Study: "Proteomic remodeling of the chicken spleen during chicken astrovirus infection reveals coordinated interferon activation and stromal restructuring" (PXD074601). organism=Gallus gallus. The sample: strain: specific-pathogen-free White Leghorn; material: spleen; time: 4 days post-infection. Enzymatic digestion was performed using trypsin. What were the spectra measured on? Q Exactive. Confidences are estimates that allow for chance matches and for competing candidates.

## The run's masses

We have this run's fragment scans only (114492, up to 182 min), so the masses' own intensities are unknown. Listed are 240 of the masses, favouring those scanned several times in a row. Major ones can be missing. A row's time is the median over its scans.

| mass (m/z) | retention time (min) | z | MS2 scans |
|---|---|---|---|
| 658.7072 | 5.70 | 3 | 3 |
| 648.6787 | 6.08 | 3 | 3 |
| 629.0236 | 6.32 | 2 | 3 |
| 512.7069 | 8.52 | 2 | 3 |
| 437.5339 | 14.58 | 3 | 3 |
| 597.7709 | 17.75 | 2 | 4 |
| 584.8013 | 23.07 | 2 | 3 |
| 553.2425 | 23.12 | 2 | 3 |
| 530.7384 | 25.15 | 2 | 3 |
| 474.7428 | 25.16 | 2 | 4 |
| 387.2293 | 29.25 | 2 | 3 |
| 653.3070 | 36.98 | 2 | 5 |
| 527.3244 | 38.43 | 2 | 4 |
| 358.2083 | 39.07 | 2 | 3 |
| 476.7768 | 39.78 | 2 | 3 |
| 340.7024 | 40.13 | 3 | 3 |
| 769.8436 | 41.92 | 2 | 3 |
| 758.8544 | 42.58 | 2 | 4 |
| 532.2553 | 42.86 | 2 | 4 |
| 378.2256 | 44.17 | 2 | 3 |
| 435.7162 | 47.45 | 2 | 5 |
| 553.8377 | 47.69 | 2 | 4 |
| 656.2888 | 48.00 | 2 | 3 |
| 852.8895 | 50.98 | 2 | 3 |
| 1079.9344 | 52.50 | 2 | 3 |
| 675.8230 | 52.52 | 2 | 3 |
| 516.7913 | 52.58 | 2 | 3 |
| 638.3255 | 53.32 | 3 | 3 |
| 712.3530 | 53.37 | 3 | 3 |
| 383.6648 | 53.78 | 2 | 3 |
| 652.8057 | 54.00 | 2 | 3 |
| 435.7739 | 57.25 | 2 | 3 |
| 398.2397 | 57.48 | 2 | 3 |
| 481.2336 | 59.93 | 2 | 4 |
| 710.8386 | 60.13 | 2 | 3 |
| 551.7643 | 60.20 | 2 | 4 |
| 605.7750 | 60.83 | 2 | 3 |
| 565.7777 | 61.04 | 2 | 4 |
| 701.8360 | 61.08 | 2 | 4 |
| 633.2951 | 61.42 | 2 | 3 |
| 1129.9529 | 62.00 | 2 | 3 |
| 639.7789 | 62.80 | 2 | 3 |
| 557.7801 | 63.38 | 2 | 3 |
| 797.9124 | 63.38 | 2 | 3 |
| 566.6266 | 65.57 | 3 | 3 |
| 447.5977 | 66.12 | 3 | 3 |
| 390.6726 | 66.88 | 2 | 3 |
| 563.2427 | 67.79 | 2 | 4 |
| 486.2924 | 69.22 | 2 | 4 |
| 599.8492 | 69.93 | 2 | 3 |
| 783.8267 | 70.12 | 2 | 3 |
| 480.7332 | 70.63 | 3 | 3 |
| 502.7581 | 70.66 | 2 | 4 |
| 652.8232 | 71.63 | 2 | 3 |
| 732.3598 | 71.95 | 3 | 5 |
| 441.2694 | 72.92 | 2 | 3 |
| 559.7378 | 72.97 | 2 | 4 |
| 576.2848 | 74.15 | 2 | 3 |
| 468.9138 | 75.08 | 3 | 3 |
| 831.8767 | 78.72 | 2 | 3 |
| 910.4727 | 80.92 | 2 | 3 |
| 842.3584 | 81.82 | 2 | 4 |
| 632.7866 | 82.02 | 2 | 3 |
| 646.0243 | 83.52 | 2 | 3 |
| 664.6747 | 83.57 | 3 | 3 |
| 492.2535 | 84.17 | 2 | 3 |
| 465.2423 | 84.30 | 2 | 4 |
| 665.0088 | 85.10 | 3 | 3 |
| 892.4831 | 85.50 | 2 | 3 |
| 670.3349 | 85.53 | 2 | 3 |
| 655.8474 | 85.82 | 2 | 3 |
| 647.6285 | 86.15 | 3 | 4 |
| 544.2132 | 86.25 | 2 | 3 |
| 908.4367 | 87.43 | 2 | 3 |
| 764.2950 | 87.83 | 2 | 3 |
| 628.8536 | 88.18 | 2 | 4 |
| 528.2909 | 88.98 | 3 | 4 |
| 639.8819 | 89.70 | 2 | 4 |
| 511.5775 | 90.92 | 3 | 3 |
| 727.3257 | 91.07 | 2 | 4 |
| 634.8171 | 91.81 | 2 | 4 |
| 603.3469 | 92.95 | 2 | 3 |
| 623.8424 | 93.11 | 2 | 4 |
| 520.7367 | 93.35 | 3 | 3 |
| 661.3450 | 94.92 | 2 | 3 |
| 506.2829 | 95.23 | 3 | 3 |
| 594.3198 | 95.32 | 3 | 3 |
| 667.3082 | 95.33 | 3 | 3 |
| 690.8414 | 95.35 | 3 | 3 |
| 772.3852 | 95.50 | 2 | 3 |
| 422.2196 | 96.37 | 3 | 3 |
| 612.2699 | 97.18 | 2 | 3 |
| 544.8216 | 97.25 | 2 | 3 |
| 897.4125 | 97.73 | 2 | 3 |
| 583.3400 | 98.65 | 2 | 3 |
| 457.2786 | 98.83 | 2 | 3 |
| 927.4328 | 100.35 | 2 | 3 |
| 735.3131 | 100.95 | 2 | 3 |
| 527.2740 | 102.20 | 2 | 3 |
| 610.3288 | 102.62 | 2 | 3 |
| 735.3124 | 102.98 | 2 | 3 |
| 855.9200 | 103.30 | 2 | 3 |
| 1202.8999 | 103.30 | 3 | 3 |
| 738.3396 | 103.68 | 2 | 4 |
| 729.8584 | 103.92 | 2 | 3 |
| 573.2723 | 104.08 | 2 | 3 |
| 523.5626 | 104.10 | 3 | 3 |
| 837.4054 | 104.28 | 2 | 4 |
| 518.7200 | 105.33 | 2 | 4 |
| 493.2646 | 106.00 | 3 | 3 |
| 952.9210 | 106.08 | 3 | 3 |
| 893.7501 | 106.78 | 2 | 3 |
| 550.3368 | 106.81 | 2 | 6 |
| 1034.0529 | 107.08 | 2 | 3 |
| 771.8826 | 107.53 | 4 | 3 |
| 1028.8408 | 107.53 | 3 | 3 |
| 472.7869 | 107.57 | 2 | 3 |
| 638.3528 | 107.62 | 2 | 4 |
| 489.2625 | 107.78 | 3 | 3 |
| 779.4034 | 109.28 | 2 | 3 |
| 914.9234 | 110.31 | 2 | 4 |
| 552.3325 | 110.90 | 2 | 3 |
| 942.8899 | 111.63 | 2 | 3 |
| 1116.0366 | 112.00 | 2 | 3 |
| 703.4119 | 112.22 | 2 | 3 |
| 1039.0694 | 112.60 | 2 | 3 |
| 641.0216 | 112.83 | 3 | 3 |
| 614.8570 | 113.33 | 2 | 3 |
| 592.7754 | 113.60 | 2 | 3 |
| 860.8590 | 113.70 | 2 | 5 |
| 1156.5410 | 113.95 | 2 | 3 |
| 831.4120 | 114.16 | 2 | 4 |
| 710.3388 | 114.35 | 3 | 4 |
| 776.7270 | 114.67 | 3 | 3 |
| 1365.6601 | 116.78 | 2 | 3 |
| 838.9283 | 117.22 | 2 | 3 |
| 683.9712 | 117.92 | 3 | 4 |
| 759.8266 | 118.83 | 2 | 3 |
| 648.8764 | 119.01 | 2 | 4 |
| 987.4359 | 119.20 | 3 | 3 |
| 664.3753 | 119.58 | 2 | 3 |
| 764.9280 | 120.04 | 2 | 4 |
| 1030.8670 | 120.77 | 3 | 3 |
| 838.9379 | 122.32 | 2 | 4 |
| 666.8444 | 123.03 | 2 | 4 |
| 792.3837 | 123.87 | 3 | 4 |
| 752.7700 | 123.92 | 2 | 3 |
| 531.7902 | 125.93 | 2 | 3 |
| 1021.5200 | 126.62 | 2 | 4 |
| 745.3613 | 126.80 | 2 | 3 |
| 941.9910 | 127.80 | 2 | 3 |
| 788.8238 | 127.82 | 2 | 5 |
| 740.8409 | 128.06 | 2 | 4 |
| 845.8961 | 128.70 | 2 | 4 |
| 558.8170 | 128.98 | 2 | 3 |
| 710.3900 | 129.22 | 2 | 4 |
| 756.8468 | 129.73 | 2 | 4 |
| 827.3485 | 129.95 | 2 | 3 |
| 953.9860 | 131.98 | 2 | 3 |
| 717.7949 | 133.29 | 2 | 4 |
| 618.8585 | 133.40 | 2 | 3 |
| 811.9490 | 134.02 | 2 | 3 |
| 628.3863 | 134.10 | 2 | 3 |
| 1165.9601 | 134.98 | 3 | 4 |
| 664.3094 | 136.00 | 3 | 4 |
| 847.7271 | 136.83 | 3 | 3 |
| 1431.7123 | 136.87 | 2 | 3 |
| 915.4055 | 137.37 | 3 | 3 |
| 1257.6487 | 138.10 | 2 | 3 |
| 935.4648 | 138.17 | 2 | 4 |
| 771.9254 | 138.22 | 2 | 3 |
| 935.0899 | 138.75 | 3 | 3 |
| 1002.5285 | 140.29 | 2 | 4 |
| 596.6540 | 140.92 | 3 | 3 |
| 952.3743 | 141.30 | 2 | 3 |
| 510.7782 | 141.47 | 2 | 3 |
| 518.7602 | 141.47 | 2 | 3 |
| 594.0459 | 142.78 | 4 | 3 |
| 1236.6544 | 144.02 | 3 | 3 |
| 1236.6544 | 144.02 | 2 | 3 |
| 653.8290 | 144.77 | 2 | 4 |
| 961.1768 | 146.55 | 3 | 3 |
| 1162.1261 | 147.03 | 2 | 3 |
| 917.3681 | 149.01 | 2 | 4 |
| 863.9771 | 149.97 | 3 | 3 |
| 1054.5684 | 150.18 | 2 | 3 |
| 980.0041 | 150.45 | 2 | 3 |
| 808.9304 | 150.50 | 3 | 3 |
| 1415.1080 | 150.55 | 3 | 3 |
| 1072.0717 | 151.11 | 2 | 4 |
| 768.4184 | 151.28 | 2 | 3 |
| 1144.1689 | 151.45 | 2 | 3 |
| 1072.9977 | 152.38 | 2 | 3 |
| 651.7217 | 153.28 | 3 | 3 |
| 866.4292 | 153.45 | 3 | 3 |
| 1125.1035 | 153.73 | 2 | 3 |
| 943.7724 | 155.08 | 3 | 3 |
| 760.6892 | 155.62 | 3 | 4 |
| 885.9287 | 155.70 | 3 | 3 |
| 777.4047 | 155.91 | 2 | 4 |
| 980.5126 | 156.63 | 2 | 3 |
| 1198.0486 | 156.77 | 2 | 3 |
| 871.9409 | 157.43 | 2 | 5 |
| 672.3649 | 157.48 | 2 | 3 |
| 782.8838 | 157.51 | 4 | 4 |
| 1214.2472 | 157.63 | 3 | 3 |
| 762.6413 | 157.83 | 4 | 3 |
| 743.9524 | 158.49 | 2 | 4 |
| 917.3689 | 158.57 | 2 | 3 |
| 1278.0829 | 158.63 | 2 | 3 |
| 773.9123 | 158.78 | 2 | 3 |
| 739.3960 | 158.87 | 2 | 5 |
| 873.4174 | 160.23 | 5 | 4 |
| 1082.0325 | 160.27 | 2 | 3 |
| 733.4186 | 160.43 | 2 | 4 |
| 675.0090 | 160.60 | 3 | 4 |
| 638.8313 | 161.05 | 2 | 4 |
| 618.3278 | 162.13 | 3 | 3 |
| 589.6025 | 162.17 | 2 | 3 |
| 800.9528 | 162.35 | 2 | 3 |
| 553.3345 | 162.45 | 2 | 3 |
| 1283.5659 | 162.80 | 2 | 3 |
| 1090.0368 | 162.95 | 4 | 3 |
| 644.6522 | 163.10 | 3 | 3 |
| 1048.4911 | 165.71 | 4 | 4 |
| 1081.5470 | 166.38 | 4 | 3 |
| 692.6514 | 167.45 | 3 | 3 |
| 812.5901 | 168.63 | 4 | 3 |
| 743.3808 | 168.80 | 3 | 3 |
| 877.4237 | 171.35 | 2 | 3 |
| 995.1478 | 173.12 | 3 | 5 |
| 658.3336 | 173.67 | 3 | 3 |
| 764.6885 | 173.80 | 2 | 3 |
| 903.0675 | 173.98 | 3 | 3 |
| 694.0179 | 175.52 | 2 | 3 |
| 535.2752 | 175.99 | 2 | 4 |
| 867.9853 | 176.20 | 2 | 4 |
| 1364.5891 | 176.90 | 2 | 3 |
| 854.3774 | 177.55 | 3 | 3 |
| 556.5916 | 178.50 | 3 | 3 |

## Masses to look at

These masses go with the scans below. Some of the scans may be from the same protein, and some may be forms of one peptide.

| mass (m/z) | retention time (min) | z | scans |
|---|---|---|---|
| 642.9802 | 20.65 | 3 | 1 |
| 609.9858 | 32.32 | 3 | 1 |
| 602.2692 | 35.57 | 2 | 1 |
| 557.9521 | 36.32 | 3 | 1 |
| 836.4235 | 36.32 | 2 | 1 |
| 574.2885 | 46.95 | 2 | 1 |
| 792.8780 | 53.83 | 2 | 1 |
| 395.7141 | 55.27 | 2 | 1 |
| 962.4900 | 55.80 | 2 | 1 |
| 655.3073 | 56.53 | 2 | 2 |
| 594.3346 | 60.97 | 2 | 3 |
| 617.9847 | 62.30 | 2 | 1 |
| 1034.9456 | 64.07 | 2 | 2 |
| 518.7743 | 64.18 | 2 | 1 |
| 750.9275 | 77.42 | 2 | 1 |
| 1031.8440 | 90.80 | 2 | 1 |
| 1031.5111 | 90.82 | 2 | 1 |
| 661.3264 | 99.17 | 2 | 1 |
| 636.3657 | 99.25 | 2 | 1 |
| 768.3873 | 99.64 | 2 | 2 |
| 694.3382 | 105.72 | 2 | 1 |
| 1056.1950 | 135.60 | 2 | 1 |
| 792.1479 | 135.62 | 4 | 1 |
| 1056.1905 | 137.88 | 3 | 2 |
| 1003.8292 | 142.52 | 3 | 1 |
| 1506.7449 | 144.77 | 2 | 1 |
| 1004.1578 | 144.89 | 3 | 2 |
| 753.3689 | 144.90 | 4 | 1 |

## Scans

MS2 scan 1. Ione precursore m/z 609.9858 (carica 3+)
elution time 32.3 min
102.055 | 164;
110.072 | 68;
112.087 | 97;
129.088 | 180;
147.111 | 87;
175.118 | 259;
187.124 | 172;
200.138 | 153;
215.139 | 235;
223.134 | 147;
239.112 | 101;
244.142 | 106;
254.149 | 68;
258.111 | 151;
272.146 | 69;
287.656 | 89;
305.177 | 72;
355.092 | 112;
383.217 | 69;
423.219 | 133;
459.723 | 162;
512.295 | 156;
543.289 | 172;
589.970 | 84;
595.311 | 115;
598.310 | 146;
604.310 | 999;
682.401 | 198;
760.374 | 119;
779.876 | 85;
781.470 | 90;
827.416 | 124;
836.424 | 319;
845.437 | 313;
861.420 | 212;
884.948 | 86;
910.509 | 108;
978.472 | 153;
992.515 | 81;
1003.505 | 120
Peaks accounted for: 175.118 [y1], 223.134 [y3^2], 287.656 [y4^2], 459.723 [y7^2], 779.876 [y13^2], 836.424 [y14^2], 512.295 [b4], 682.401 [b6], 781.470 [b7], 910.509 [b8], 827.416 [b14^2], 604.310 [precursor-NH3^3], 102.055 [immonium E], 112.087 [immonium R-NH3]
First choice: RLNQIGVENTEENRR, probability 99%
Protein: Fructose-bisphosphate aldolase (ALDOC, A0A8V1AIR0)

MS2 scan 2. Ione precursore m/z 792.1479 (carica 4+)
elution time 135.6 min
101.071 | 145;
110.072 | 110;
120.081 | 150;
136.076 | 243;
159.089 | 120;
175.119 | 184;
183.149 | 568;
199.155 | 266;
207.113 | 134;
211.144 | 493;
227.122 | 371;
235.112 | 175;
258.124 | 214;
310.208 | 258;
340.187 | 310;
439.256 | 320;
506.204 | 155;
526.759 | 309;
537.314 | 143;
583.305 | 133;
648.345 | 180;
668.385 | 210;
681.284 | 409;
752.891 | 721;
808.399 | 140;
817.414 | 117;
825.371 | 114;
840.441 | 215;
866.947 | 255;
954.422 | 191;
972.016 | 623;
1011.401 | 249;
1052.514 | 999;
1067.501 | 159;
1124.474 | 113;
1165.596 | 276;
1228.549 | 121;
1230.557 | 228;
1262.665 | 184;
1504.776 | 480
Peaks accounted for: 175.119 [y1], 668.385 [y5], 1052.514 [y9], 526.759 [y9^2], 1165.596 [y10], 583.305 [y10^2], 1504.776 [y13], 752.891 [y13^2], 817.414 [y14^2], 866.947 [y15^2], 972.016 [y17^2], 648.345 [y17^3], 1011.401 [b9], 207.113 [a2], 183.149 [int PI-CO], 211.144 [int PI], 340.187 [int PEI], 439.256 [int PIVE], 101.071 [immonium Q], 110.072 [immonium H], 136.076 [immonium Y]
First choice: YASIC(mmts)QQNGIVPIVEPEILPDGDHDLKR, probability 90%
Protein: Fructose-bisphosphate aldolase (ALDOC, A0A8V1AIR0)

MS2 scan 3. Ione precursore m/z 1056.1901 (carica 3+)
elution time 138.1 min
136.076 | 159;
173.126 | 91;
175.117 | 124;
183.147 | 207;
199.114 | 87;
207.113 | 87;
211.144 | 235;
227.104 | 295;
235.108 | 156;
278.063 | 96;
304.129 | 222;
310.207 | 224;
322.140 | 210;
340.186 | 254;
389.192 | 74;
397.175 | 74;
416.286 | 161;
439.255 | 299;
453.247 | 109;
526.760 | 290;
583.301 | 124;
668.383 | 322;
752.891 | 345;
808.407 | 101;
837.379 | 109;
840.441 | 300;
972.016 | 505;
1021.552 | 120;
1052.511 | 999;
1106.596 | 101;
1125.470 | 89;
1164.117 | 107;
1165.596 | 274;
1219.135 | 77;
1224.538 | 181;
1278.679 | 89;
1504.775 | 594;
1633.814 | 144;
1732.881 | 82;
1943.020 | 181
Compared with scan 2, the neutral mass is about 0.99 Da heavier. The peaks in common include that scan's y5, y9, y9^2, y10, y10^2, y13, y13^2 and y17^2.
Peaks accounted for: 175.117 [y1], 668.383 [y5], 1052.511 [y9], 526.760 [y9^2], 1165.596 [y10], 583.301 [y10^2], 1278.679 [y11], 1504.775 [y13], 752.891 [y13^2], 1633.814 [y14], 1732.881 [y15], 1943.020 [y17], 972.016 [y17^2], 1021.552 [y18^2], 1106.596 [y20^2], 1164.117 [y21^2], 235.108 [b2], 322.140 [b3], 1125.470 [b10], 1224.538 [b11], 808.407 [y14-H2O^2], 1219.135 [y22-H2O^2], 304.129 [b3-H2O], 207.113 [a2], 183.147 [int PI-CO], 211.144 [int PI], 227.104 [int EP], 278.063 [int C(mmts)Q], 340.186 [int PEI], 439.255 [int PIVE], 136.076 [immonium Y]
First choice: YASIC(mmts)QQN(deam)GIVPIVEPEILPDGDHDLKR, probability 98%
Protein: Fructose-bisphosphate aldolase (ALDOC, A0A8V1AIR0)

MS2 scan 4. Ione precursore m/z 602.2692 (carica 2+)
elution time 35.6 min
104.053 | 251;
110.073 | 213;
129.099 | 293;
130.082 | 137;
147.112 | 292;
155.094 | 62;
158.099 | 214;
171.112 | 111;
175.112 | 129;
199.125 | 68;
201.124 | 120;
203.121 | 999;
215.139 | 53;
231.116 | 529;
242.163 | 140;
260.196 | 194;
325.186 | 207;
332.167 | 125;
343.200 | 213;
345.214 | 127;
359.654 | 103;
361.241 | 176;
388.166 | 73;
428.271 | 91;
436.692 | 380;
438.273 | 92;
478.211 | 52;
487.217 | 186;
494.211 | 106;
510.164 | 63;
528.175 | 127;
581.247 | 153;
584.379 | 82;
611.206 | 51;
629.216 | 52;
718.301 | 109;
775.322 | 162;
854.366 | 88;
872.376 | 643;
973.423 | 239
Peaks accounted for: 147.112 [y1], 345.214 [y3], 494.211 [y4], 581.247 [y5], 718.301 [y6], 359.654 [y6^2], 775.322 [y7], 388.166 [y7^2], 872.376 [y8], 436.692 [y8^2], 973.423 [y9], 487.217 [y9^2], 231.116 [b2], 332.167 [b3], 854.366 [y8-H2O], 478.211 [y9-H2O^2], 203.121 [a2], 201.124 [int VT], 104.053 [immonium M], 110.073 [immonium H]
First choice: MVTPGHSC(mmts)PTK, probability 99%
Protein: Fructose-bisphosphate aldolase (ALDOC, A0A8V1AIR0)

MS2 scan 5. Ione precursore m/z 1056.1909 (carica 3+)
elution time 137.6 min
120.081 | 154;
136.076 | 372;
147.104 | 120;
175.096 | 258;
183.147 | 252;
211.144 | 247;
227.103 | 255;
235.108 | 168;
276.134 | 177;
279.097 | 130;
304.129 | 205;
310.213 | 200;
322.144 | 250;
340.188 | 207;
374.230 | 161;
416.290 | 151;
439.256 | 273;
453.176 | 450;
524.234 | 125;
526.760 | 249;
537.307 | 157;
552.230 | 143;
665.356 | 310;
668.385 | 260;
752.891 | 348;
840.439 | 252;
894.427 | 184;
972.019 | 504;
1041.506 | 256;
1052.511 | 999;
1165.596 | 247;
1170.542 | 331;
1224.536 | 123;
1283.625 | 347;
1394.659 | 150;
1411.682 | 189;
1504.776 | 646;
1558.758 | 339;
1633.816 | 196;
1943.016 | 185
Same precursor as scan 3. Shared peaks include that scan's y9, y9^2, y10, y13, y13^2, y14, y17 and y17^2.
Peaks accounted for: 668.385 [y5], 840.439 [y7], 1052.511 [y9], 526.760 [y9^2], 1165.596 [y10], 1504.776 [y13], 752.891 [y13^2], 1633.816 [y14], 1943.016 [y17], 972.019 [y17^2], 235.108 [b2], 322.144 [b3], 1224.536 [b11], 304.129 [b3-H2O], 183.147 [int PI-CO], 211.144 [int PI], 227.103 [int EP], 310.213 [int IVP], 340.188 [int PEI], 439.256 [int PIVE], 136.076 [immonium Y]
First choice: YASIC(mmts)QQN(deam)GIVPIVEPEILPDGDHDLKR, probability 85%
Protein: Fructose-bisphosphate aldolase (ALDOC, A0A8V1AIR0)

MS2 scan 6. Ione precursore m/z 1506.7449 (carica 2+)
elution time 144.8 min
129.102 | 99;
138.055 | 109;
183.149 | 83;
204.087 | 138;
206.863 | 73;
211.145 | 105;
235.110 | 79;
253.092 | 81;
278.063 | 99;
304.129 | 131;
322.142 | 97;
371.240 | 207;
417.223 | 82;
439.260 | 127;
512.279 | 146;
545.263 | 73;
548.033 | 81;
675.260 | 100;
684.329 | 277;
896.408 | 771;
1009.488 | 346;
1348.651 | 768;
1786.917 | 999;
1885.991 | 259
Peaks accounted for: 512.279 [y4], 684.329 [y6], 896.408 [y8], 1009.488 [y9], 1348.651 [y12], 1786.917 [y16], 1885.991 [y17], 235.110 [b2], 322.142 [b3], 129.102 [y1-H2O], 304.129 [b3-H2O], 183.149 [int PI-CO], 211.145 [int PI], 253.092 [int DH], 278.063 [int C(mmts)Q]
First choice: YASIC(mmts)QQNGIVPIVEPEILPDGDHDLK as its M+3 isotope, probability 85%
Protein: Fructose-bisphosphate aldolase (ALDOC, A0A8V1AIR0)

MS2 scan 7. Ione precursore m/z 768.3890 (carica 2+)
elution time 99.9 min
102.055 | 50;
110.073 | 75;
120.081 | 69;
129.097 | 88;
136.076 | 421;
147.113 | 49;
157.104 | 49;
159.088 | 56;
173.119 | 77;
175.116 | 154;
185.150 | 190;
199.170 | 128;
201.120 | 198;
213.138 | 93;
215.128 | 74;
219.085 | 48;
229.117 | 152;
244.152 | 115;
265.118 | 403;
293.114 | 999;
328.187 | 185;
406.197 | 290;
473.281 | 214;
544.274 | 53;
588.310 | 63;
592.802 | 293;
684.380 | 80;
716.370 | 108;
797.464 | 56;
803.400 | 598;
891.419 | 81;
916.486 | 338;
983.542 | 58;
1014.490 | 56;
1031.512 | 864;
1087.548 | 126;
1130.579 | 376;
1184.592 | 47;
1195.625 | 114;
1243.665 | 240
Peaks accounted for: 175.116 [y1], 473.281 [y4], 588.310 [y5], 716.370 [y6], 803.400 [y7], 916.486 [y8], 1031.512 [y9], 1130.579 [y10], 1243.665 [y11], 293.114 [b2], 406.197 [b3], 1014.490 [y9-NH3], 265.118 [a2], 229.117 [int DI], 328.187 [int LVD], 102.055 [immonium E], 136.076 [immonium Y]
First choice: YELVDISQDNALR, probability 99%
Protein: SH3 domain-binding glutamic acid-rich-like protein 3 (SH3BGRL3, A0A8V0YLU2)

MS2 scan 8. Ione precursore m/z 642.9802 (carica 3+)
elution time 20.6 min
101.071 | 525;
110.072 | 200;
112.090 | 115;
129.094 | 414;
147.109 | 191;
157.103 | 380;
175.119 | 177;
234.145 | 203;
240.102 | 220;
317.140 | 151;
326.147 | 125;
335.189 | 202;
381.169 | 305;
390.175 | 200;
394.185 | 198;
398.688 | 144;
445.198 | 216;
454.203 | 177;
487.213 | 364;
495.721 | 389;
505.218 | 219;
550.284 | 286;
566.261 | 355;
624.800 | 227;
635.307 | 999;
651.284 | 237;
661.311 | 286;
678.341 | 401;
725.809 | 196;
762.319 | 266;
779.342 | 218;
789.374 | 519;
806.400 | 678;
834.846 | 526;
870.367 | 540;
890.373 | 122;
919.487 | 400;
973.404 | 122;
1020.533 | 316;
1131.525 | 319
Peaks accounted for: 234.145 [y2], 335.189 [y3], 550.284 [y5], 678.341 [y6], 806.400 [y7], 919.487 [y8], 1020.533 [y9], 394.185 [b3], 651.284 [b5], 326.147 [b5^2], 779.342 [b6], 390.175 [b6^2], 454.203 [b7^2], 661.311 [y6-NH3], 789.374 [y7-NH3], 505.218 [b4-NH3], 317.140 [b5-H2O^2], 762.319 [b6-NH3], 381.169 [b6-H2O^2], 890.373 [b7-NH3], 445.198 [b7-H2O^2], 495.721 [b8-H2O^2], 101.071 [a1], 487.213 [int EQQT], 110.072 [immonium H]
First choice: QQHQEQQTLQQNTTSK, probability 99%
Protein: Early endosome antigen 1 (EEA1, A0A8V0YKN1)

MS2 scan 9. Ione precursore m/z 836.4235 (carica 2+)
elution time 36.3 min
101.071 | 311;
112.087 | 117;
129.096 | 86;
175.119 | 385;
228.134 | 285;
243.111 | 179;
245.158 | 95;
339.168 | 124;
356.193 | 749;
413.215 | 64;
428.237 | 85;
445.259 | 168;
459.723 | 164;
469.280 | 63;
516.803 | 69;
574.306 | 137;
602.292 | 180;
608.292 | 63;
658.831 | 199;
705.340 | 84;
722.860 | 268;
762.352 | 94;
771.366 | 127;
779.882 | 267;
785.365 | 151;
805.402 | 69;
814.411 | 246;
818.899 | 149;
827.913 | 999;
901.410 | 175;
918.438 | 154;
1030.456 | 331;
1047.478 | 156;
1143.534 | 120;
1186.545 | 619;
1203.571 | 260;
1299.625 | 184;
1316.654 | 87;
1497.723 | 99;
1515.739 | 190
Relative to scan 1, this peptide measures about 156.10 Da lighter. The peaks in common include scan 1's y1, y7^2 and y13^2. Moved by the same mass: that scan's b4 to 356.193 (b3 here).
Peaks accounted for: 175.119 [y1], 445.259 [y3], 574.306 [y4], 918.438 [y7], 459.723 [y7^2], 1047.478 [y8], 1203.571 [y10], 602.292 [y10^2], 1316.654 [y11], 658.831 [y11^2], 722.860 [y12^2], 779.882 [y13^2], 228.134 [b2], 356.193 [b3], 469.280 [b4], 1497.723 [b13], 428.237 [y3-NH3], 901.410 [y7-NH3], 1030.456 [y8-NH3], 1186.545 [y10-NH3], 1299.625 [y11-NH3], 771.366 [y13-NH3^2], 339.168 [b3-NH3], 827.913 [precursor-NH3^2], 243.111 [int NQ], 413.215 [int NQIG], 101.071 [immonium Q], 112.087 [immonium R-NH3]
First choice: LNQIGVENTEENRR, probability 99%
Protein: Fructose-bisphosphate aldolase (ALDOC, A0A8V1AIR0)

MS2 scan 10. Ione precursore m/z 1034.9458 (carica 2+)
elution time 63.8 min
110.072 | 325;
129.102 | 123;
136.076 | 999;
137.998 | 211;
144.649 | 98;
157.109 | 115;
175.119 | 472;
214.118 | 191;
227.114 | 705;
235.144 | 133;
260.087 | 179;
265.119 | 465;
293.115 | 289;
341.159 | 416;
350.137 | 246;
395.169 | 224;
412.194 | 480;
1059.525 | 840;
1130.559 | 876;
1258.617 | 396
Peaks accounted for: 227.114 [y2], 341.159 [y3], 412.194 [y4], 1059.525 [y10], 1130.559 [y11], 1258.617 [y13], 293.115 [b2], 350.137 [b3], 395.169 [y4-NH3], 265.119 [a2], 260.087 [int SGD], 110.072 [immonium H], 136.076 [immonium Y]
First choice: YEGSGDDSGAAGQSLYVANHA, probability 90%
Protein: Fructose-bisphosphate aldolase (ALDOC, A0A8V1AIR0)

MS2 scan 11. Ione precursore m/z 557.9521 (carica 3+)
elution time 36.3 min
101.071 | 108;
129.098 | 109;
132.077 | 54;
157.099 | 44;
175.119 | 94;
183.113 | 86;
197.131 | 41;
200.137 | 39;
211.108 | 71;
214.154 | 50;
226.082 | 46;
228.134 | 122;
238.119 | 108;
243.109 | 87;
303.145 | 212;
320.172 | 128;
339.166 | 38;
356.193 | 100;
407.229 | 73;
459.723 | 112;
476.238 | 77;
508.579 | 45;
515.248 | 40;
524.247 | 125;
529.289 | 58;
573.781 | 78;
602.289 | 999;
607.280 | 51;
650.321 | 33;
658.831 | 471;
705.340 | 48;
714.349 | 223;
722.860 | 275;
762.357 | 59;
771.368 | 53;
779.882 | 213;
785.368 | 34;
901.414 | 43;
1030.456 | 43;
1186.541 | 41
The same neutral mass as scan 9, at another charge and at about the same time. Recurring here: scan 9's b2, b3, y1, y7^2, y10^2, y11^2, y12^2 and y13^2.
Peaks accounted for: 175.119 [y1], 459.723 [y7^2], 524.247 [y8^2], 573.781 [y9^2], 602.289 [y10^2], 658.831 [y11^2], 722.860 [y12^2], 779.882 [y13^2], 228.134 [b2], 356.193 [b3], 901.414 [y7-NH3], 1030.456 [y8-NH3], 1186.541 [y10-NH3], 650.321 [y11-NH3^2], 714.349 [y12-NH3^2], 771.368 [y13-NH3^2], 211.108 [b2-NH3], 339.166 [b3-NH3], 200.137 [a2], 157.099 [int GV], 243.109 [int NQ], 101.071 [immonium Q]
First choice: LNQIGVENTEENRR, probability 99%
Protein: Fructose-bisphosphate aldolase (ALDOC, A0A8V1AIR0)

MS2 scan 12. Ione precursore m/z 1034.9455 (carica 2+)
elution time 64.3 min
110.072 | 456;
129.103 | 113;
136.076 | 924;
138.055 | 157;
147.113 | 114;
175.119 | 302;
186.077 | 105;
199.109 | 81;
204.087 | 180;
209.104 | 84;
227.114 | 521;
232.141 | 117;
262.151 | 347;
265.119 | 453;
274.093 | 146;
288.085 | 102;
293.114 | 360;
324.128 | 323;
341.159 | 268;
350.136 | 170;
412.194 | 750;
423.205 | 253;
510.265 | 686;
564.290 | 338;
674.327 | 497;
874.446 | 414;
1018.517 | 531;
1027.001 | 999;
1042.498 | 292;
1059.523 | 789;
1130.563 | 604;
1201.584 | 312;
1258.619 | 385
Same precursor as scan 10. The peaks in common include that scan's b2, b3, y2, y3, y4, y10, y11 and y13.
Peaks accounted for: 227.114 [y2], 341.159 [y3], 412.194 [y4], 674.327 [y6], 874.446 [y8], 1059.523 [y10], 1130.563 [y11], 1258.619 [y13], 293.114 [b2], 350.136 [b3], 209.104 [y2-H2O], 324.128 [y3-NH3], 1042.498 [y10-NH3], 265.119 [a2], 288.085 [int GDD], 110.072 [immonium H], 136.076 [immonium Y]
First choice: YEGSGDDSGAAGQSLYVANHA, probability 99%
Protein: Fructose-bisphosphate aldolase (ALDOC, A0A8V1AIR0)

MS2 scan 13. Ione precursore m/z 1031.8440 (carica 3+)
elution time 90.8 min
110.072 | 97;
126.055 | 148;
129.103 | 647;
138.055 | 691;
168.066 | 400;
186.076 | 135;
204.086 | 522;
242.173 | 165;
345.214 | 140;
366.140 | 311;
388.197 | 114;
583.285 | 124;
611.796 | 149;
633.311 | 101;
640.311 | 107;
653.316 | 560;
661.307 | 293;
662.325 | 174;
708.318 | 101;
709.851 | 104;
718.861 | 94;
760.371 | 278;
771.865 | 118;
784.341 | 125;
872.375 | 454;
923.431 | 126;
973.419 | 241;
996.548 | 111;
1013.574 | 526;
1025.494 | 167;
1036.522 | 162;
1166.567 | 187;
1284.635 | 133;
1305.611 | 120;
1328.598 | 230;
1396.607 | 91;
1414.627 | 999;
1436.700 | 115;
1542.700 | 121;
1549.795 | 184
Peaks accounted for: 345.214 [y3], 872.375 [y8], 973.419 [y9], 1414.627 [y13], 1542.700 [y14], 771.865 [y14^2], 1166.567 [y21^2], 1284.635 [y23^2], 661.307 [b6], 760.371 [b7], 923.431 [b8], 1036.522 [b9], 583.285 [b10^2], 611.796 [b11^2], 662.325 [b12^2], 1436.700 [b13], 718.861 [b13^2], 1549.795 [b14], 129.103 [y1-H2O], 1396.607 [y13-H2O], 1305.611 [b12-H2O], 653.316 [b12-H2O^2], 709.851 [b13-H2O^2], 633.311 [a6], 1025.494 [precursor-NH3^3], 640.311 [int PNMVTP], 110.072 [immonium H]
First choice: ALSDHHVYLEGTLLKPNMVTPGHSC(mmts)PTK as its M+2 isotope, probability 99%
Protein: Fructose-bisphosphate aldolase (ALDOC, A0A8V1AIR0)

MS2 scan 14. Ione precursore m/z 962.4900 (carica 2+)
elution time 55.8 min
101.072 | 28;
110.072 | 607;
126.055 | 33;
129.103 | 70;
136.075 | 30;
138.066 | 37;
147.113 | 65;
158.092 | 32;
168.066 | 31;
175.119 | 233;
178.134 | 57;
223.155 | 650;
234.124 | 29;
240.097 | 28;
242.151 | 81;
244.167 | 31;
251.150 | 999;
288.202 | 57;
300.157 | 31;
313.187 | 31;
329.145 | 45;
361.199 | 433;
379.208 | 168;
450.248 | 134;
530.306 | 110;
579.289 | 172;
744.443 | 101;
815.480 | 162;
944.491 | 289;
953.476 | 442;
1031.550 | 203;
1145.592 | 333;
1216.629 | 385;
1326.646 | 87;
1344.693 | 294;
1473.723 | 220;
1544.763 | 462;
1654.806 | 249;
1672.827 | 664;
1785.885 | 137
Peaks accounted for: 175.119 [y1], 288.202 [y2], 530.306 [y4], 744.443 [y6], 815.480 [y7], 1031.550 [y9], 1145.592 [y10], 1216.629 [y11], 1344.693 [y12], 1473.723 [y13], 1544.763 [y14], 1672.827 [y15], 1785.885 [y16], 251.150 [b2], 379.208 [b3], 450.248 [b4], 579.289 [b5], 158.092 [y1-NH3], 1654.806 [y15-H2O], 361.199 [b3-H2O], 223.155 [a2], 953.476 [precursor-NH3^2], 242.151 [int LQ], 313.187 [int LQA], 329.145 [int QAE], 101.072 [immonium Q], 110.072 [immonium H]
First choice: HLQAEQANSEATINQLR as its M+1 isotope, probability 99%
Protein: Early endosome antigen 1 (EEA1, A0A8V0YKN1)

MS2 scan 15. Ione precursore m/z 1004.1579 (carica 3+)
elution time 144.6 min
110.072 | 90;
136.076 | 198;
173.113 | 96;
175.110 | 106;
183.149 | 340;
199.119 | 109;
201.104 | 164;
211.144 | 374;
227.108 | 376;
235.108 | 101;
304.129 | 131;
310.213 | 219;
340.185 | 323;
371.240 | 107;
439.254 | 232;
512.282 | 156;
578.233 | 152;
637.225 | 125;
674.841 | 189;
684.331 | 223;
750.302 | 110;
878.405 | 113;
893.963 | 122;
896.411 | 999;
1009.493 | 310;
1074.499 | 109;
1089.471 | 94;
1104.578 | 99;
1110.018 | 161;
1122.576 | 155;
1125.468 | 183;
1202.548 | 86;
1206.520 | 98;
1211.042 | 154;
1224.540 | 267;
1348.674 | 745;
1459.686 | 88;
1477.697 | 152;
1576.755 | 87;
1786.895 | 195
Compared with scan 3, the neutral mass is about 156.10 Da lighter. Recurring here: that scan's b2, b10 and b11. Moved by the same mass: scan 3's y5 to 512.282 (y4 here), y9 to 896.411 (y8 here), y10 to 1009.493 (y9 here), y11 to 1122.576 (y10 here), y13 to 1348.674 (y12 here).
Peaks accounted for: 512.282 [y4], 684.331 [y6], 896.411 [y8], 1009.493 [y9], 1122.576 [y10], 1348.674 [y12], 674.841 [y12^2], 893.963 [y16^2], 235.108 [b2], 1125.468 [b10], 1224.540 [b11], 878.405 [y8-H2O], 1104.578 [y10-H2O], 304.129 [b3-H2O], 1206.520 [b11-H2O], 183.149 [int PI-CO], 211.144 [int PI], 310.213 [int IVP], 340.185 [int PEI], 439.254 [int PIVE], 110.072 [immonium H], 136.076 [immonium Y]
First choice: YASIC(mmts)QQN(deam)GIVPIVEPEILPDGDHDLK, probability 85%
Protein: Fructose-bisphosphate aldolase (ALDOC, A0A8V1AIR0)

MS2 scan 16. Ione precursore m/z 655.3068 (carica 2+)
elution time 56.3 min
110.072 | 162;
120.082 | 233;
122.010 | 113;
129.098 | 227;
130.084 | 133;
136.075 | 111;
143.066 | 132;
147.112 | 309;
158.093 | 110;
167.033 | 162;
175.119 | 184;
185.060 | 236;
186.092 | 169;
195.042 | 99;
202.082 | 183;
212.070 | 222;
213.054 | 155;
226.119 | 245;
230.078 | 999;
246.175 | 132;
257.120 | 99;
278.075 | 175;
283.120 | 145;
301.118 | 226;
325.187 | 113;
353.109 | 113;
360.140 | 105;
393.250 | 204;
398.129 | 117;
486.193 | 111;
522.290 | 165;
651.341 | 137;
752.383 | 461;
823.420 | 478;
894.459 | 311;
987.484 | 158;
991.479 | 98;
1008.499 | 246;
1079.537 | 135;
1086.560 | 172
Peaks accounted for: 147.112 [y1], 393.250 [y3], 522.290 [y4], 651.341 [y5], 752.383 [y6], 823.420 [y7], 894.459 [y8], 1008.499 [y9], 1079.537 [y10], 230.078 [b2], 301.118 [b3], 486.193 [b5], 991.479 [y9-NH3], 213.054 [b2-NH3], 398.129 [b4-NH3], 202.082 [a2], 360.140 [int TEE], 120.082 [immonium F]
First choice: DNANAATEEFVK as its M+1 isotope, probability 99%
Protein: Fructose-bisphosphate aldolase (ALDOC, A0A8V1AIR0)

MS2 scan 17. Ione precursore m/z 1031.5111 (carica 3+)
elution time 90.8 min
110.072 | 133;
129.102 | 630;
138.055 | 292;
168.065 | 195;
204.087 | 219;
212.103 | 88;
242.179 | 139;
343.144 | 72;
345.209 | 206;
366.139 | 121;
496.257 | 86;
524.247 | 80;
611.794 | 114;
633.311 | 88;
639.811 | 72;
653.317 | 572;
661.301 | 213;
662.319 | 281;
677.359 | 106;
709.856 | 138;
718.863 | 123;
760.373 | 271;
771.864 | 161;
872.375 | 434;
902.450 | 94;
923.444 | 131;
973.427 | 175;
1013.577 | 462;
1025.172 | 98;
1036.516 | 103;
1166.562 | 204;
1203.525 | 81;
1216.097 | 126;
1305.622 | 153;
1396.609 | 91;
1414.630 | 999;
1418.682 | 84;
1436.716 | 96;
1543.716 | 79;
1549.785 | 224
Peaks accounted for: 345.209 [y3], 872.375 [y8], 973.427 [y9], 1203.525 [y11], 1414.630 [y13], 771.864 [y14^2], 1166.562 [y21^2], 1216.097 [y22^2], 524.247 [b5], 661.301 [b6], 760.373 [b7], 923.444 [b8], 1036.516 [b9], 611.794 [b11^2], 662.319 [b12^2], 1436.716 [b13], 718.863 [b13^2], 1549.785 [b14], 129.102 [y1-H2O], 1396.609 [y13-H2O], 1305.622 [b12-H2O], 653.317 [b12-H2O^2], 1418.682 [b13-H2O], 709.856 [b13-H2O^2], 633.311 [a6], 1025.172 [precursor-H2O^3], 212.103 [int PN], 343.144 [int PNM], 110.072 [immonium H]
First choice: ALSDHHVYLEGTLLKPNMVTPGHSC(mmts)PTK as its M+1 isotope, probability 99%
Protein: Fructose-bisphosphate aldolase (ALDOC, A0A8V1AIR0)

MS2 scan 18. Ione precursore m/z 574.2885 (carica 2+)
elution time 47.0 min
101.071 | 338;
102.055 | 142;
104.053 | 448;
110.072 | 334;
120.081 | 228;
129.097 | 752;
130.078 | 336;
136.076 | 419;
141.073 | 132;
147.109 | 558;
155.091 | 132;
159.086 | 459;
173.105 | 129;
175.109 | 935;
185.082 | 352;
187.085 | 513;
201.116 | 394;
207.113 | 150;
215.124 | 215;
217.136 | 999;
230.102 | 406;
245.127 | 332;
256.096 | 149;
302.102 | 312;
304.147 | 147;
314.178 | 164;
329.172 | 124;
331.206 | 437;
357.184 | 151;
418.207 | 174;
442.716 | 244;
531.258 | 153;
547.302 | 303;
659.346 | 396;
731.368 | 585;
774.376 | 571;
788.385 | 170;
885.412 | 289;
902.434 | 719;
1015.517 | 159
Peaks accounted for: 418.207 [y3], 659.346 [y5], 774.376 [y6], 902.434 [y7], 1015.517 [y8], 885.412 [y7-NH3], 442.716 [y7-H2O^2], 217.136 [a2], 101.071 [immonium Q], 102.055 [immonium E], 104.053 [immonium M]
First choice: MLQDLQNER as its M+1 isotope, probability 90%
Protein: Early endosome antigen 1 (EEA1, A0A8V0YKN1)

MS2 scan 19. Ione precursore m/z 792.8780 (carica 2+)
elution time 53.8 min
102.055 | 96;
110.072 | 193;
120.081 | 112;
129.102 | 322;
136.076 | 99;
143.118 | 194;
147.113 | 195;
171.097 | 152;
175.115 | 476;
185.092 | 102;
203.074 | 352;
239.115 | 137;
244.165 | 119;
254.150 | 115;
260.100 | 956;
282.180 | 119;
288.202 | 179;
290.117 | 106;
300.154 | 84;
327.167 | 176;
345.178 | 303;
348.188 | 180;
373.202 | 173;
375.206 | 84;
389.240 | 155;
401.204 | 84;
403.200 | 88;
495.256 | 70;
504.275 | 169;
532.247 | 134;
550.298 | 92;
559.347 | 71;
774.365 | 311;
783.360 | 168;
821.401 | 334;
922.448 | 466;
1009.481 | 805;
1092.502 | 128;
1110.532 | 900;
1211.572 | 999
Peaks accounted for: 504.275 [y4], 821.401 [y7], 922.448 [y8], 1009.481 [y9], 1110.532 [y10], 1211.572 [y11], 783.360 [precursor-H2O^2], 102.055 [immonium E]
First choice: SDGLTTSTSTESLER as its M+1 isotope, probability 90%
Protein: Early endosome antigen 1 (EEA1, A0A8V0YKN1)

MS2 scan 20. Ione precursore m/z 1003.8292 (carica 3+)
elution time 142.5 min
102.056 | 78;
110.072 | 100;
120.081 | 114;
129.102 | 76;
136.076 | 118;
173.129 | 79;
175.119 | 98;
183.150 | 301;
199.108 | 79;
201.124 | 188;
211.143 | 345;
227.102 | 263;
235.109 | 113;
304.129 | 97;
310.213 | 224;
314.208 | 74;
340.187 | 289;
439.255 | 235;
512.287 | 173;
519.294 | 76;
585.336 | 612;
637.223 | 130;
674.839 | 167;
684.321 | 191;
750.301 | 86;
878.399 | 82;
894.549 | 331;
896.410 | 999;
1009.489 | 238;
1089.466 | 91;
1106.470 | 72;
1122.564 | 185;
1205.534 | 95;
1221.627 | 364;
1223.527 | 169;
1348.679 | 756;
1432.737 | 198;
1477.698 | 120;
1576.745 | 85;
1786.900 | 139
Compared with scan 15, this peptide measures about 0.99 Da lighter. The peaks in common include that scan's b2, y4, y6, y8, y9, y10, y12 and y12^2.
Peaks accounted for: 512.287 [y4], 684.321 [y6], 896.410 [y8], 1009.489 [y9], 1122.564 [y10], 1348.679 [y12], 674.839 [y12^2], 1477.698 [y13], 1786.900 [y16], 235.109 [b2], 129.102 [y1-H2O], 878.399 [y8-H2O], 304.129 [b3-H2O], 1106.470 [b10-H2O], 1205.534 [b11-H2O], 173.129 [int SI-CO], 183.150 [int PI-CO], 199.108 [int EP-CO], 201.124 [int SI], 211.143 [int PI], 227.102 [int EP], 310.213 [int IVP], 340.187 [int PEI], 439.255 [int PIVE], 637.223 [int PDGDHD], 102.056 [immonium E], 110.072 [immonium H], 136.076 [immonium Y]
First choice: YASIC(mmts)QQNGIVPIVEPEILPDGDHDLK, probability 90%
Protein: Fructose-bisphosphate aldolase (ALDOC, A0A8V1AIR0)

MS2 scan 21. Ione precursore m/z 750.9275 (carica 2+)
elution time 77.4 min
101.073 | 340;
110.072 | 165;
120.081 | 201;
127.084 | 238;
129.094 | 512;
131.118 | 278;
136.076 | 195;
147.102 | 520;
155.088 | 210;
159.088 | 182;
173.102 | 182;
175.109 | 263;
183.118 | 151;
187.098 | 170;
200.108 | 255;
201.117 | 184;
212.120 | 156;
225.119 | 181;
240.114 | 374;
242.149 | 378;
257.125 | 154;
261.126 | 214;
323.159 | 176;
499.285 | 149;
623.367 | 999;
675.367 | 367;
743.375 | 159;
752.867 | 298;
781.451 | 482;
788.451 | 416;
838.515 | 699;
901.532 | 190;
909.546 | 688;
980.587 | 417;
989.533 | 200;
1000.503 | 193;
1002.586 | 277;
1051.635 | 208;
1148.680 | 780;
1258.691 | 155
Peaks accounted for: 675.367 [y6], 788.451 [y7], 901.532 [y8], 1002.586 [y9], 1258.691 [y11], 242.149 [b2], 499.285 [y4-H2O], 225.119 [b2-NH3]
First choice: LQQQTILSAQELK as its M+1 isotope, probability 90%
Protein: Early endosome antigen 1 (EEA1, A0A8V0YKN1)

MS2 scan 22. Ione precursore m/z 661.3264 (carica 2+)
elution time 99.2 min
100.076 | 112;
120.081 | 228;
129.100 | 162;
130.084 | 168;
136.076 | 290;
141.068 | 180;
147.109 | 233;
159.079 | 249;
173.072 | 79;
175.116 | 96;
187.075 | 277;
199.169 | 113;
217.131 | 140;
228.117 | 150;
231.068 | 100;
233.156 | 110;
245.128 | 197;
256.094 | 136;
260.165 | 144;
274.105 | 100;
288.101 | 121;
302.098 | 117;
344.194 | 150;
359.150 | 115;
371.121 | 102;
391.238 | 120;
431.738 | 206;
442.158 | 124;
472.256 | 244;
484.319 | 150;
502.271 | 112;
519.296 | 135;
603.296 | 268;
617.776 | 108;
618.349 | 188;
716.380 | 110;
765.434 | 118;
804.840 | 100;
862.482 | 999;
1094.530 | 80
Peaks accounted for: 391.238 [y3], 519.296 [y4], 765.434 [y6], 862.482 [y7], 187.075 [b2], 302.098 [b3], 502.271 [y4-NH3], 442.158 [b5-H2O], 159.079 [a2], 274.105 [a3], 245.128 [int PF], 472.256 [int PFVQ], 603.296 [int PFVQM], 716.380 [int PFVQMI], 120.081 [immonium F]
First choice: ADDGTPFVQMIK, probability 99%
Protein: Fructose-bisphosphate aldolase (ALDOC, A0A8V1AIR0)

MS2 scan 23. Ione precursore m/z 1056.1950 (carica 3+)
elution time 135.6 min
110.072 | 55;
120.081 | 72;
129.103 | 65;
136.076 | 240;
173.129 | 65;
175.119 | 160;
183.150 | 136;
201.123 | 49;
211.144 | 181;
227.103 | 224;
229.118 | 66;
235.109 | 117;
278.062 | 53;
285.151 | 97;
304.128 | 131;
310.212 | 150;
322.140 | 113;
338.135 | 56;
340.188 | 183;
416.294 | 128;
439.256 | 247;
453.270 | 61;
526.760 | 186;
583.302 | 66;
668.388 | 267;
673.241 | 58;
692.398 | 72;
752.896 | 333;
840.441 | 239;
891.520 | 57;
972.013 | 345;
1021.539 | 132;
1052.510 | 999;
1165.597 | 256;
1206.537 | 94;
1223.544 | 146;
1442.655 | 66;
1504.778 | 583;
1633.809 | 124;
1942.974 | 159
Peaks accounted for: 175.119 [y1], 416.294 [y3], 668.388 [y5], 840.441 [y7], 1052.510 [y9], 526.760 [y9^2], 1165.597 [y10], 583.302 [y10^2], 1504.778 [y13], 752.896 [y13^2], 1633.809 [y14], 972.013 [y17^2], 1021.539 [y18^2], 235.109 [b2], 322.140 [b3], 1223.544 [b11], 304.128 [b3-H2O], 1206.537 [b11-NH3], 173.129 [int SI-CO], 183.150 [int PI-CO], 201.123 [int SI], 211.144 [int PI], 227.103 [int EP], 229.118 [int VE], 278.062 [int C(mmts)Q], 310.212 [int IVP], 340.188 [int PEI], 439.256 [int PIVE], 453.270 [int PEIL], 110.072 [immonium H], 136.076 [immonium Y]
First choice: YASIC(mmts)QQNGIVPIVEPEILPDGDHDLKR as its M+1 isotope, probability 85%
Protein: Fructose-bisphosphate aldolase (ALDOC, A0A8V1AIR0)

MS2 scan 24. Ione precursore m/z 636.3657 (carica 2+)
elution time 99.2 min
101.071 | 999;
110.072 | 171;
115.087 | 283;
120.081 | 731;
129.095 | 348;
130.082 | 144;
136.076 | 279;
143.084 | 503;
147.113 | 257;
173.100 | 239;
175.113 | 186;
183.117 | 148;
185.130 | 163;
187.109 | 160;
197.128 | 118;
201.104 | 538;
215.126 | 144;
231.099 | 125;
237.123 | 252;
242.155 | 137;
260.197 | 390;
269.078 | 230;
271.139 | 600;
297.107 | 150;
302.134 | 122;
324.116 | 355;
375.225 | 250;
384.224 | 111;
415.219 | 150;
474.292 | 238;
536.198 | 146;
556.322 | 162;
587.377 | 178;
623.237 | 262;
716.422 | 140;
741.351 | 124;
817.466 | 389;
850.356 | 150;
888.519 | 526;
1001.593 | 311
Peaks accounted for: 147.113 [y1], 260.197 [y2], 375.225 [y3], 474.292 [y4], 587.377 [y5], 716.422 [y6], 817.466 [y7], 1001.593 [y9], 271.139 [b3], 384.224 [b4], 556.322 [y10-H2O^2], 115.087 [a2], 302.134 [int ATE], 415.219 [int LATE], 101.071 [immonium Q]
First choice: AAQLATEIVDLK, probability 99%
Protein: Early endosome antigen 1 (EEA1, A0A8V0YKN1)

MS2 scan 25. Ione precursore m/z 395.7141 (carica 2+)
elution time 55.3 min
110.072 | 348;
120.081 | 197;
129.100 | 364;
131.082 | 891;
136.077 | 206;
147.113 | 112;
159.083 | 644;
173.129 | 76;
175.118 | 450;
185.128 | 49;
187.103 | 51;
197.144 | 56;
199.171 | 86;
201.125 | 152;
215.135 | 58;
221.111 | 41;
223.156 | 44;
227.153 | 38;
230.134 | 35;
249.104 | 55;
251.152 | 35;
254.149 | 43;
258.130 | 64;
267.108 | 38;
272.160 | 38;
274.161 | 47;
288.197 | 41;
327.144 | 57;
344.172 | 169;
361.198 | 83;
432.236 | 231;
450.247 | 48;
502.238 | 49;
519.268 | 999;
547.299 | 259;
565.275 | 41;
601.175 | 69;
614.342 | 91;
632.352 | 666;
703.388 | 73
Peaks accounted for: 175.118 [y1], 361.198 [y2], 432.236 [y3], 519.268 [y4], 632.352 [y5], 703.388 [y6], 272.160 [b3], 344.172 [y2-NH3], 502.238 [y4-NH3], 614.342 [y5-H2O], 254.149 [b3-H2O], 131.082 [a2], 173.129 [int LS-CO], 185.128 [int AL], 201.125 [int LS]
First choice: SALSAWR, probability 99%
Protein: Fructose-bisphosphate aldolase (ALDOC, A0A8V1AIR0)

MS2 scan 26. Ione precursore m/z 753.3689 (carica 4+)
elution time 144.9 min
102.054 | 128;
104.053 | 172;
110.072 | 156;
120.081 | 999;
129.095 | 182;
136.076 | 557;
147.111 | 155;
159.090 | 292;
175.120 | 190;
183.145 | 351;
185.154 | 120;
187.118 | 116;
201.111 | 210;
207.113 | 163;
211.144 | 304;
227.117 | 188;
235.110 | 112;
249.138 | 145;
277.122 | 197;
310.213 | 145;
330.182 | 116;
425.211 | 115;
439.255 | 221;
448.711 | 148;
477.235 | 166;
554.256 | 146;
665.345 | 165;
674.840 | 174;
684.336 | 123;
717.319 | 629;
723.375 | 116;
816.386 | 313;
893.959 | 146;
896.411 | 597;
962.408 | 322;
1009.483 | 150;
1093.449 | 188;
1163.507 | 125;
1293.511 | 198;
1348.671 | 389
The same neutral mass as scan 15, at another charge and at about the same time. Shared peaks include that scan's b2, y6, y8, y9, y12, y12^2 and y16^2.
Peaks accounted for: 147.111 [y1], 684.336 [y6], 896.411 [y8], 448.711 [y8^2], 1009.483 [y9], 1348.671 [y12], 674.840 [y12^2], 893.959 [y16^2], 235.110 [b2], 207.113 [a2], 310.213 [int IVP], 439.255 [int PIVE], 665.345 [int PIVEPE], 102.054 [immonium E], 110.072 [immonium H], 136.076 [immonium Y]
First choice: YASIC(mmts)QQN(deam)GIVPIVEPEILPDGDHDLK, probability 80%
Protein: Fructose-bisphosphate aldolase (ALDOC, A0A8V1AIR0), if the peptide is right

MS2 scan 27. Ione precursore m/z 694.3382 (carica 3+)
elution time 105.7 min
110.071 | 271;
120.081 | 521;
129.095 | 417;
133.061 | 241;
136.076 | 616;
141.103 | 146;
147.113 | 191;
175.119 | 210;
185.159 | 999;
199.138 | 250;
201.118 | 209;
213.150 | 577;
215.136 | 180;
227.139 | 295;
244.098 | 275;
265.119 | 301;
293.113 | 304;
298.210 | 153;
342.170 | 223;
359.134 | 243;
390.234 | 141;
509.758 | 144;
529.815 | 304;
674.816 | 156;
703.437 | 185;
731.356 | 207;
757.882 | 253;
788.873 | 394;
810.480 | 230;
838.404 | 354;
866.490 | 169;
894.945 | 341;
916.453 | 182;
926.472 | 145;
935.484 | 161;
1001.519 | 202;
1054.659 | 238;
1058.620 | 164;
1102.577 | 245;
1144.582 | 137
Peaks accounted for: 175.119 [y1], 509.758 [y8^2], 674.816 [y11^2], 731.356 [y12^2], 788.873 [y13^2], 838.404 [y14^2], 894.945 [y15^2], 293.113 [b2], 265.119 [a2], 136.076 [immonium Y]
First choice: YELVDISQDNALREEMR, probability 90%
Protein: SH3 domain-binding glutamic acid-rich-like protein 3 (SH3BGRL3, A0A8V0YLU2)

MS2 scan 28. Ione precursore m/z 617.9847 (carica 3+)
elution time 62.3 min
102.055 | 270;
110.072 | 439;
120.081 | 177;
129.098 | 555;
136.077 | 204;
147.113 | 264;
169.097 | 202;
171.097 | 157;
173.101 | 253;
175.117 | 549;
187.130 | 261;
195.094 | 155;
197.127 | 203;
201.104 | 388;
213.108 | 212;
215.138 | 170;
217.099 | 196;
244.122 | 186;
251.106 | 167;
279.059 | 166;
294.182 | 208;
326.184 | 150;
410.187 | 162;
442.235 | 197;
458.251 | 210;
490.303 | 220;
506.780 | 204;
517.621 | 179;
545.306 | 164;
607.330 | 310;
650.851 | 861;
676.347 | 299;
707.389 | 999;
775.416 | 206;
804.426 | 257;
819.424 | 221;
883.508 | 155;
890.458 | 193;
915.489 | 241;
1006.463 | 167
Peaks accounted for: 175.117 [y1], 607.330 [y10^2], 650.851 [y11^2], 707.389 [y12^2], 804.426 [y14^2], 102.055 [immonium E], 110.072 [immonium H]
First choice: GGEGHLSPERDEVSLLR as its M+1 isotope, probability 90%
Protein: Early endosome antigen 1 (EEA1, A0A8V0YKN1)

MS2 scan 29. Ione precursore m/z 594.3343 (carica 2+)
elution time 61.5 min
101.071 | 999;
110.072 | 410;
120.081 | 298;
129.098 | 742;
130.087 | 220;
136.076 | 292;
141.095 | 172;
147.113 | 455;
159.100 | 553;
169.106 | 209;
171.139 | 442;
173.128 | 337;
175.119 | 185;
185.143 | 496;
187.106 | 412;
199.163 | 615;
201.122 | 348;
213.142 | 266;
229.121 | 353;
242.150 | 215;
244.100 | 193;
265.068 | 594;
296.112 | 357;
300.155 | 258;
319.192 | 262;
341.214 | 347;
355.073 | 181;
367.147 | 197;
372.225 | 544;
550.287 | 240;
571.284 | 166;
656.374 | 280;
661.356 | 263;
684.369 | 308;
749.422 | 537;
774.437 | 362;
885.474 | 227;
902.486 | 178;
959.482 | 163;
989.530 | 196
Peaks accounted for: 147.113 [y1], 319.192 [y3], 661.356 [y6], 774.437 [y7], 902.486 [y8], 187.106 [b2], 130.087 [y1-NH3], 201.122 [y2-NH3], 885.474 [y8-NH3], 101.071 [immonium Q]
First choice: VSVQLDQVTAK, probability 99%
Protein: Early endosome antigen 1 (EEA1, A0A8V0YKN1)

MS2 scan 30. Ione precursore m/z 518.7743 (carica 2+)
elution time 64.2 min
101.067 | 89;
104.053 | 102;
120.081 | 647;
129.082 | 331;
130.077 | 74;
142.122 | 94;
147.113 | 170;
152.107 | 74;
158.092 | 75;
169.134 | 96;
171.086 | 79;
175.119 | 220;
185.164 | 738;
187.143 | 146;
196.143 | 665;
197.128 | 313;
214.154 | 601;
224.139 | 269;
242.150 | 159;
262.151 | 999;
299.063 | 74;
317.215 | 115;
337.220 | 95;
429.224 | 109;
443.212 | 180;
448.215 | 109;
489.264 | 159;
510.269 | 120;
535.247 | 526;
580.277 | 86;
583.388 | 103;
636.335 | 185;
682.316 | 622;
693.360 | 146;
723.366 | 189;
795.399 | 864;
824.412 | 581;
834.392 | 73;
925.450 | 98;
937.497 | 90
Peaks accounted for: 175.119 [y1], 262.151 [y2], 448.215 [y4], 535.247 [y5], 682.316 [y6], 795.399 [y7], 242.150 [b2], 158.092 [y1-NH3], 224.139 [b2-H2O], 337.220 [b3-H2O], 214.154 [a2], 120.081 [immonium F]
First choice: QILFSADSR, probability 99%
Protein: Fructose-bisphosphate aldolase (ALDOC, A0A8V1AIR0)
Another precursor seems to contribute: VLTSFGDAVK (2+), giving 147.113 [y1], 489.264 [y5], 636.335 [y6], 723.366 [y7], 824.412 [y8], 937.497 [y9]

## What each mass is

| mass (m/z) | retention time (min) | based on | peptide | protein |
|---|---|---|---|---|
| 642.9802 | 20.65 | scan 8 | QQHQEQQTLQQNTTSK | EEA1 |
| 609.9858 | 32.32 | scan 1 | RLNQIGVENTEENRR | ALDOC |
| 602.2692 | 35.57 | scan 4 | MVTPGHSC(mmts)PTK | ALDOC |
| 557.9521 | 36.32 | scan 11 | LNQIGVENTEENRR | ALDOC |
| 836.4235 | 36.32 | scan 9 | LNQIGVENTEENRR | ALDOC |
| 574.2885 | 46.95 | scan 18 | MLQDLQNER as its M+1 isotope | EEA1 |
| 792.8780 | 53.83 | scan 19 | SDGLTTSTSTESLER as its M+1 isotope | EEA1 |
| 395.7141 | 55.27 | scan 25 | SALSAWR | ALDOC |
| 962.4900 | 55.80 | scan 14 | HLQAEQANSEATINQLR as its M+1 isotope | EEA1 |
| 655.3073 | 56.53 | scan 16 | DNANAATEEFVK as its M+1 isotope | ALDOC |
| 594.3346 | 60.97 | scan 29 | VSVQLDQVTAK | EEA1 |
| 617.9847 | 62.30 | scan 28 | GGEGHLSPERDEVSLLR as its M+1 isotope | EEA1 |
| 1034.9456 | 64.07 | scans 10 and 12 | YEGSGDDSGAAGQSLYVANHA | ALDOC |
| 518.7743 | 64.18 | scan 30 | QILFSADSR | ALDOC |
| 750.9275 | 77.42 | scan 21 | LQQQTILSAQELK as its M+1 isotope | EEA1 |
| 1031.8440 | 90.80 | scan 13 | ALSDHHVYLEGTLLKPNMVTPGHSC(mmts)PTK as its M+2 isotope | ALDOC |
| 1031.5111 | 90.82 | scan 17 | ALSDHHVYLEGTLLKPNMVTPGHSC(mmts)PTK as its M+1 isotope | ALDOC |
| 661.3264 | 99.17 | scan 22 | ADDGTPFVQMIK | ALDOC |
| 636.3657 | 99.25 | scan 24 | AAQLATEIVDLK | EEA1 |
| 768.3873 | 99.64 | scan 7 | YELVDISQDNALR | SH3BGRL3 |
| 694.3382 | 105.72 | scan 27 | YELVDISQDNALREEMR | SH3BGRL3 |
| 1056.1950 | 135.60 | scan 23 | YASIC(mmts)QQNGIVPIVEPEILPDGDHDLKR as its M+1 isotope | ALDOC |
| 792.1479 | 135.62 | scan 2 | YASIC(mmts)QQNGIVPIVEPEILPDGDHDLKR | ALDOC |
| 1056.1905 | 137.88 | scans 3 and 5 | YASIC(mmts)QQN(deam)GIVPIVEPEILPDGDHDLKR | ALDOC |
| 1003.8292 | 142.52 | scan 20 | YASIC(mmts)QQNGIVPIVEPEILPDGDHDLK | ALDOC |
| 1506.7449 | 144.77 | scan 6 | YASIC(mmts)QQNGIVPIVEPEILPDGDHDLK as its M+3 isotope | ALDOC |
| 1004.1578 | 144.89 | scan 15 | YASIC(mmts)QQN(deam)GIVPIVEPEILPDGDHDLK | ALDOC |
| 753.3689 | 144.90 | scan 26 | YASIC(mmts)QQN(deam)GIVPIVEPEILPDGDHDLK (uncertain) | ALDOC, if the peptide is right |

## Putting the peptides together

- Scans 1, 2, 3, 4, 5, 6, 9, 10, 11, 12, 13, 15, 16, 17, 20, 22, 23, 25 and 30: 11 peptides of Fructose-bisphosphate aldolase (ALDOC, A0A8V1AIR0). These scans cover residues 50-64, 68-76, 95-106, 181-208, 223-250, 316-322, 326-337 and 350-370 of its 371 residues. Scan 26 may belong here too.
- Scans 7 and 27: 2 peptides of SH3 domain-binding glutamic acid-rich-like protein 3 (SH3BGRL3, A0A8V0YLU2). These scans cover residues 30-46 of its 108 residues.
- Scans 8, 14, 18, 19, 21, 24, 28 and 29: 8 peptides of Early endosome antigen 1 (EEA1, A0A8V0YKN1). These scans cover residues 114-130, 167-181, 204-215, 296-312, 527-542, 725-735, 1035-1047 and 1143-1151 of its 1450 residues.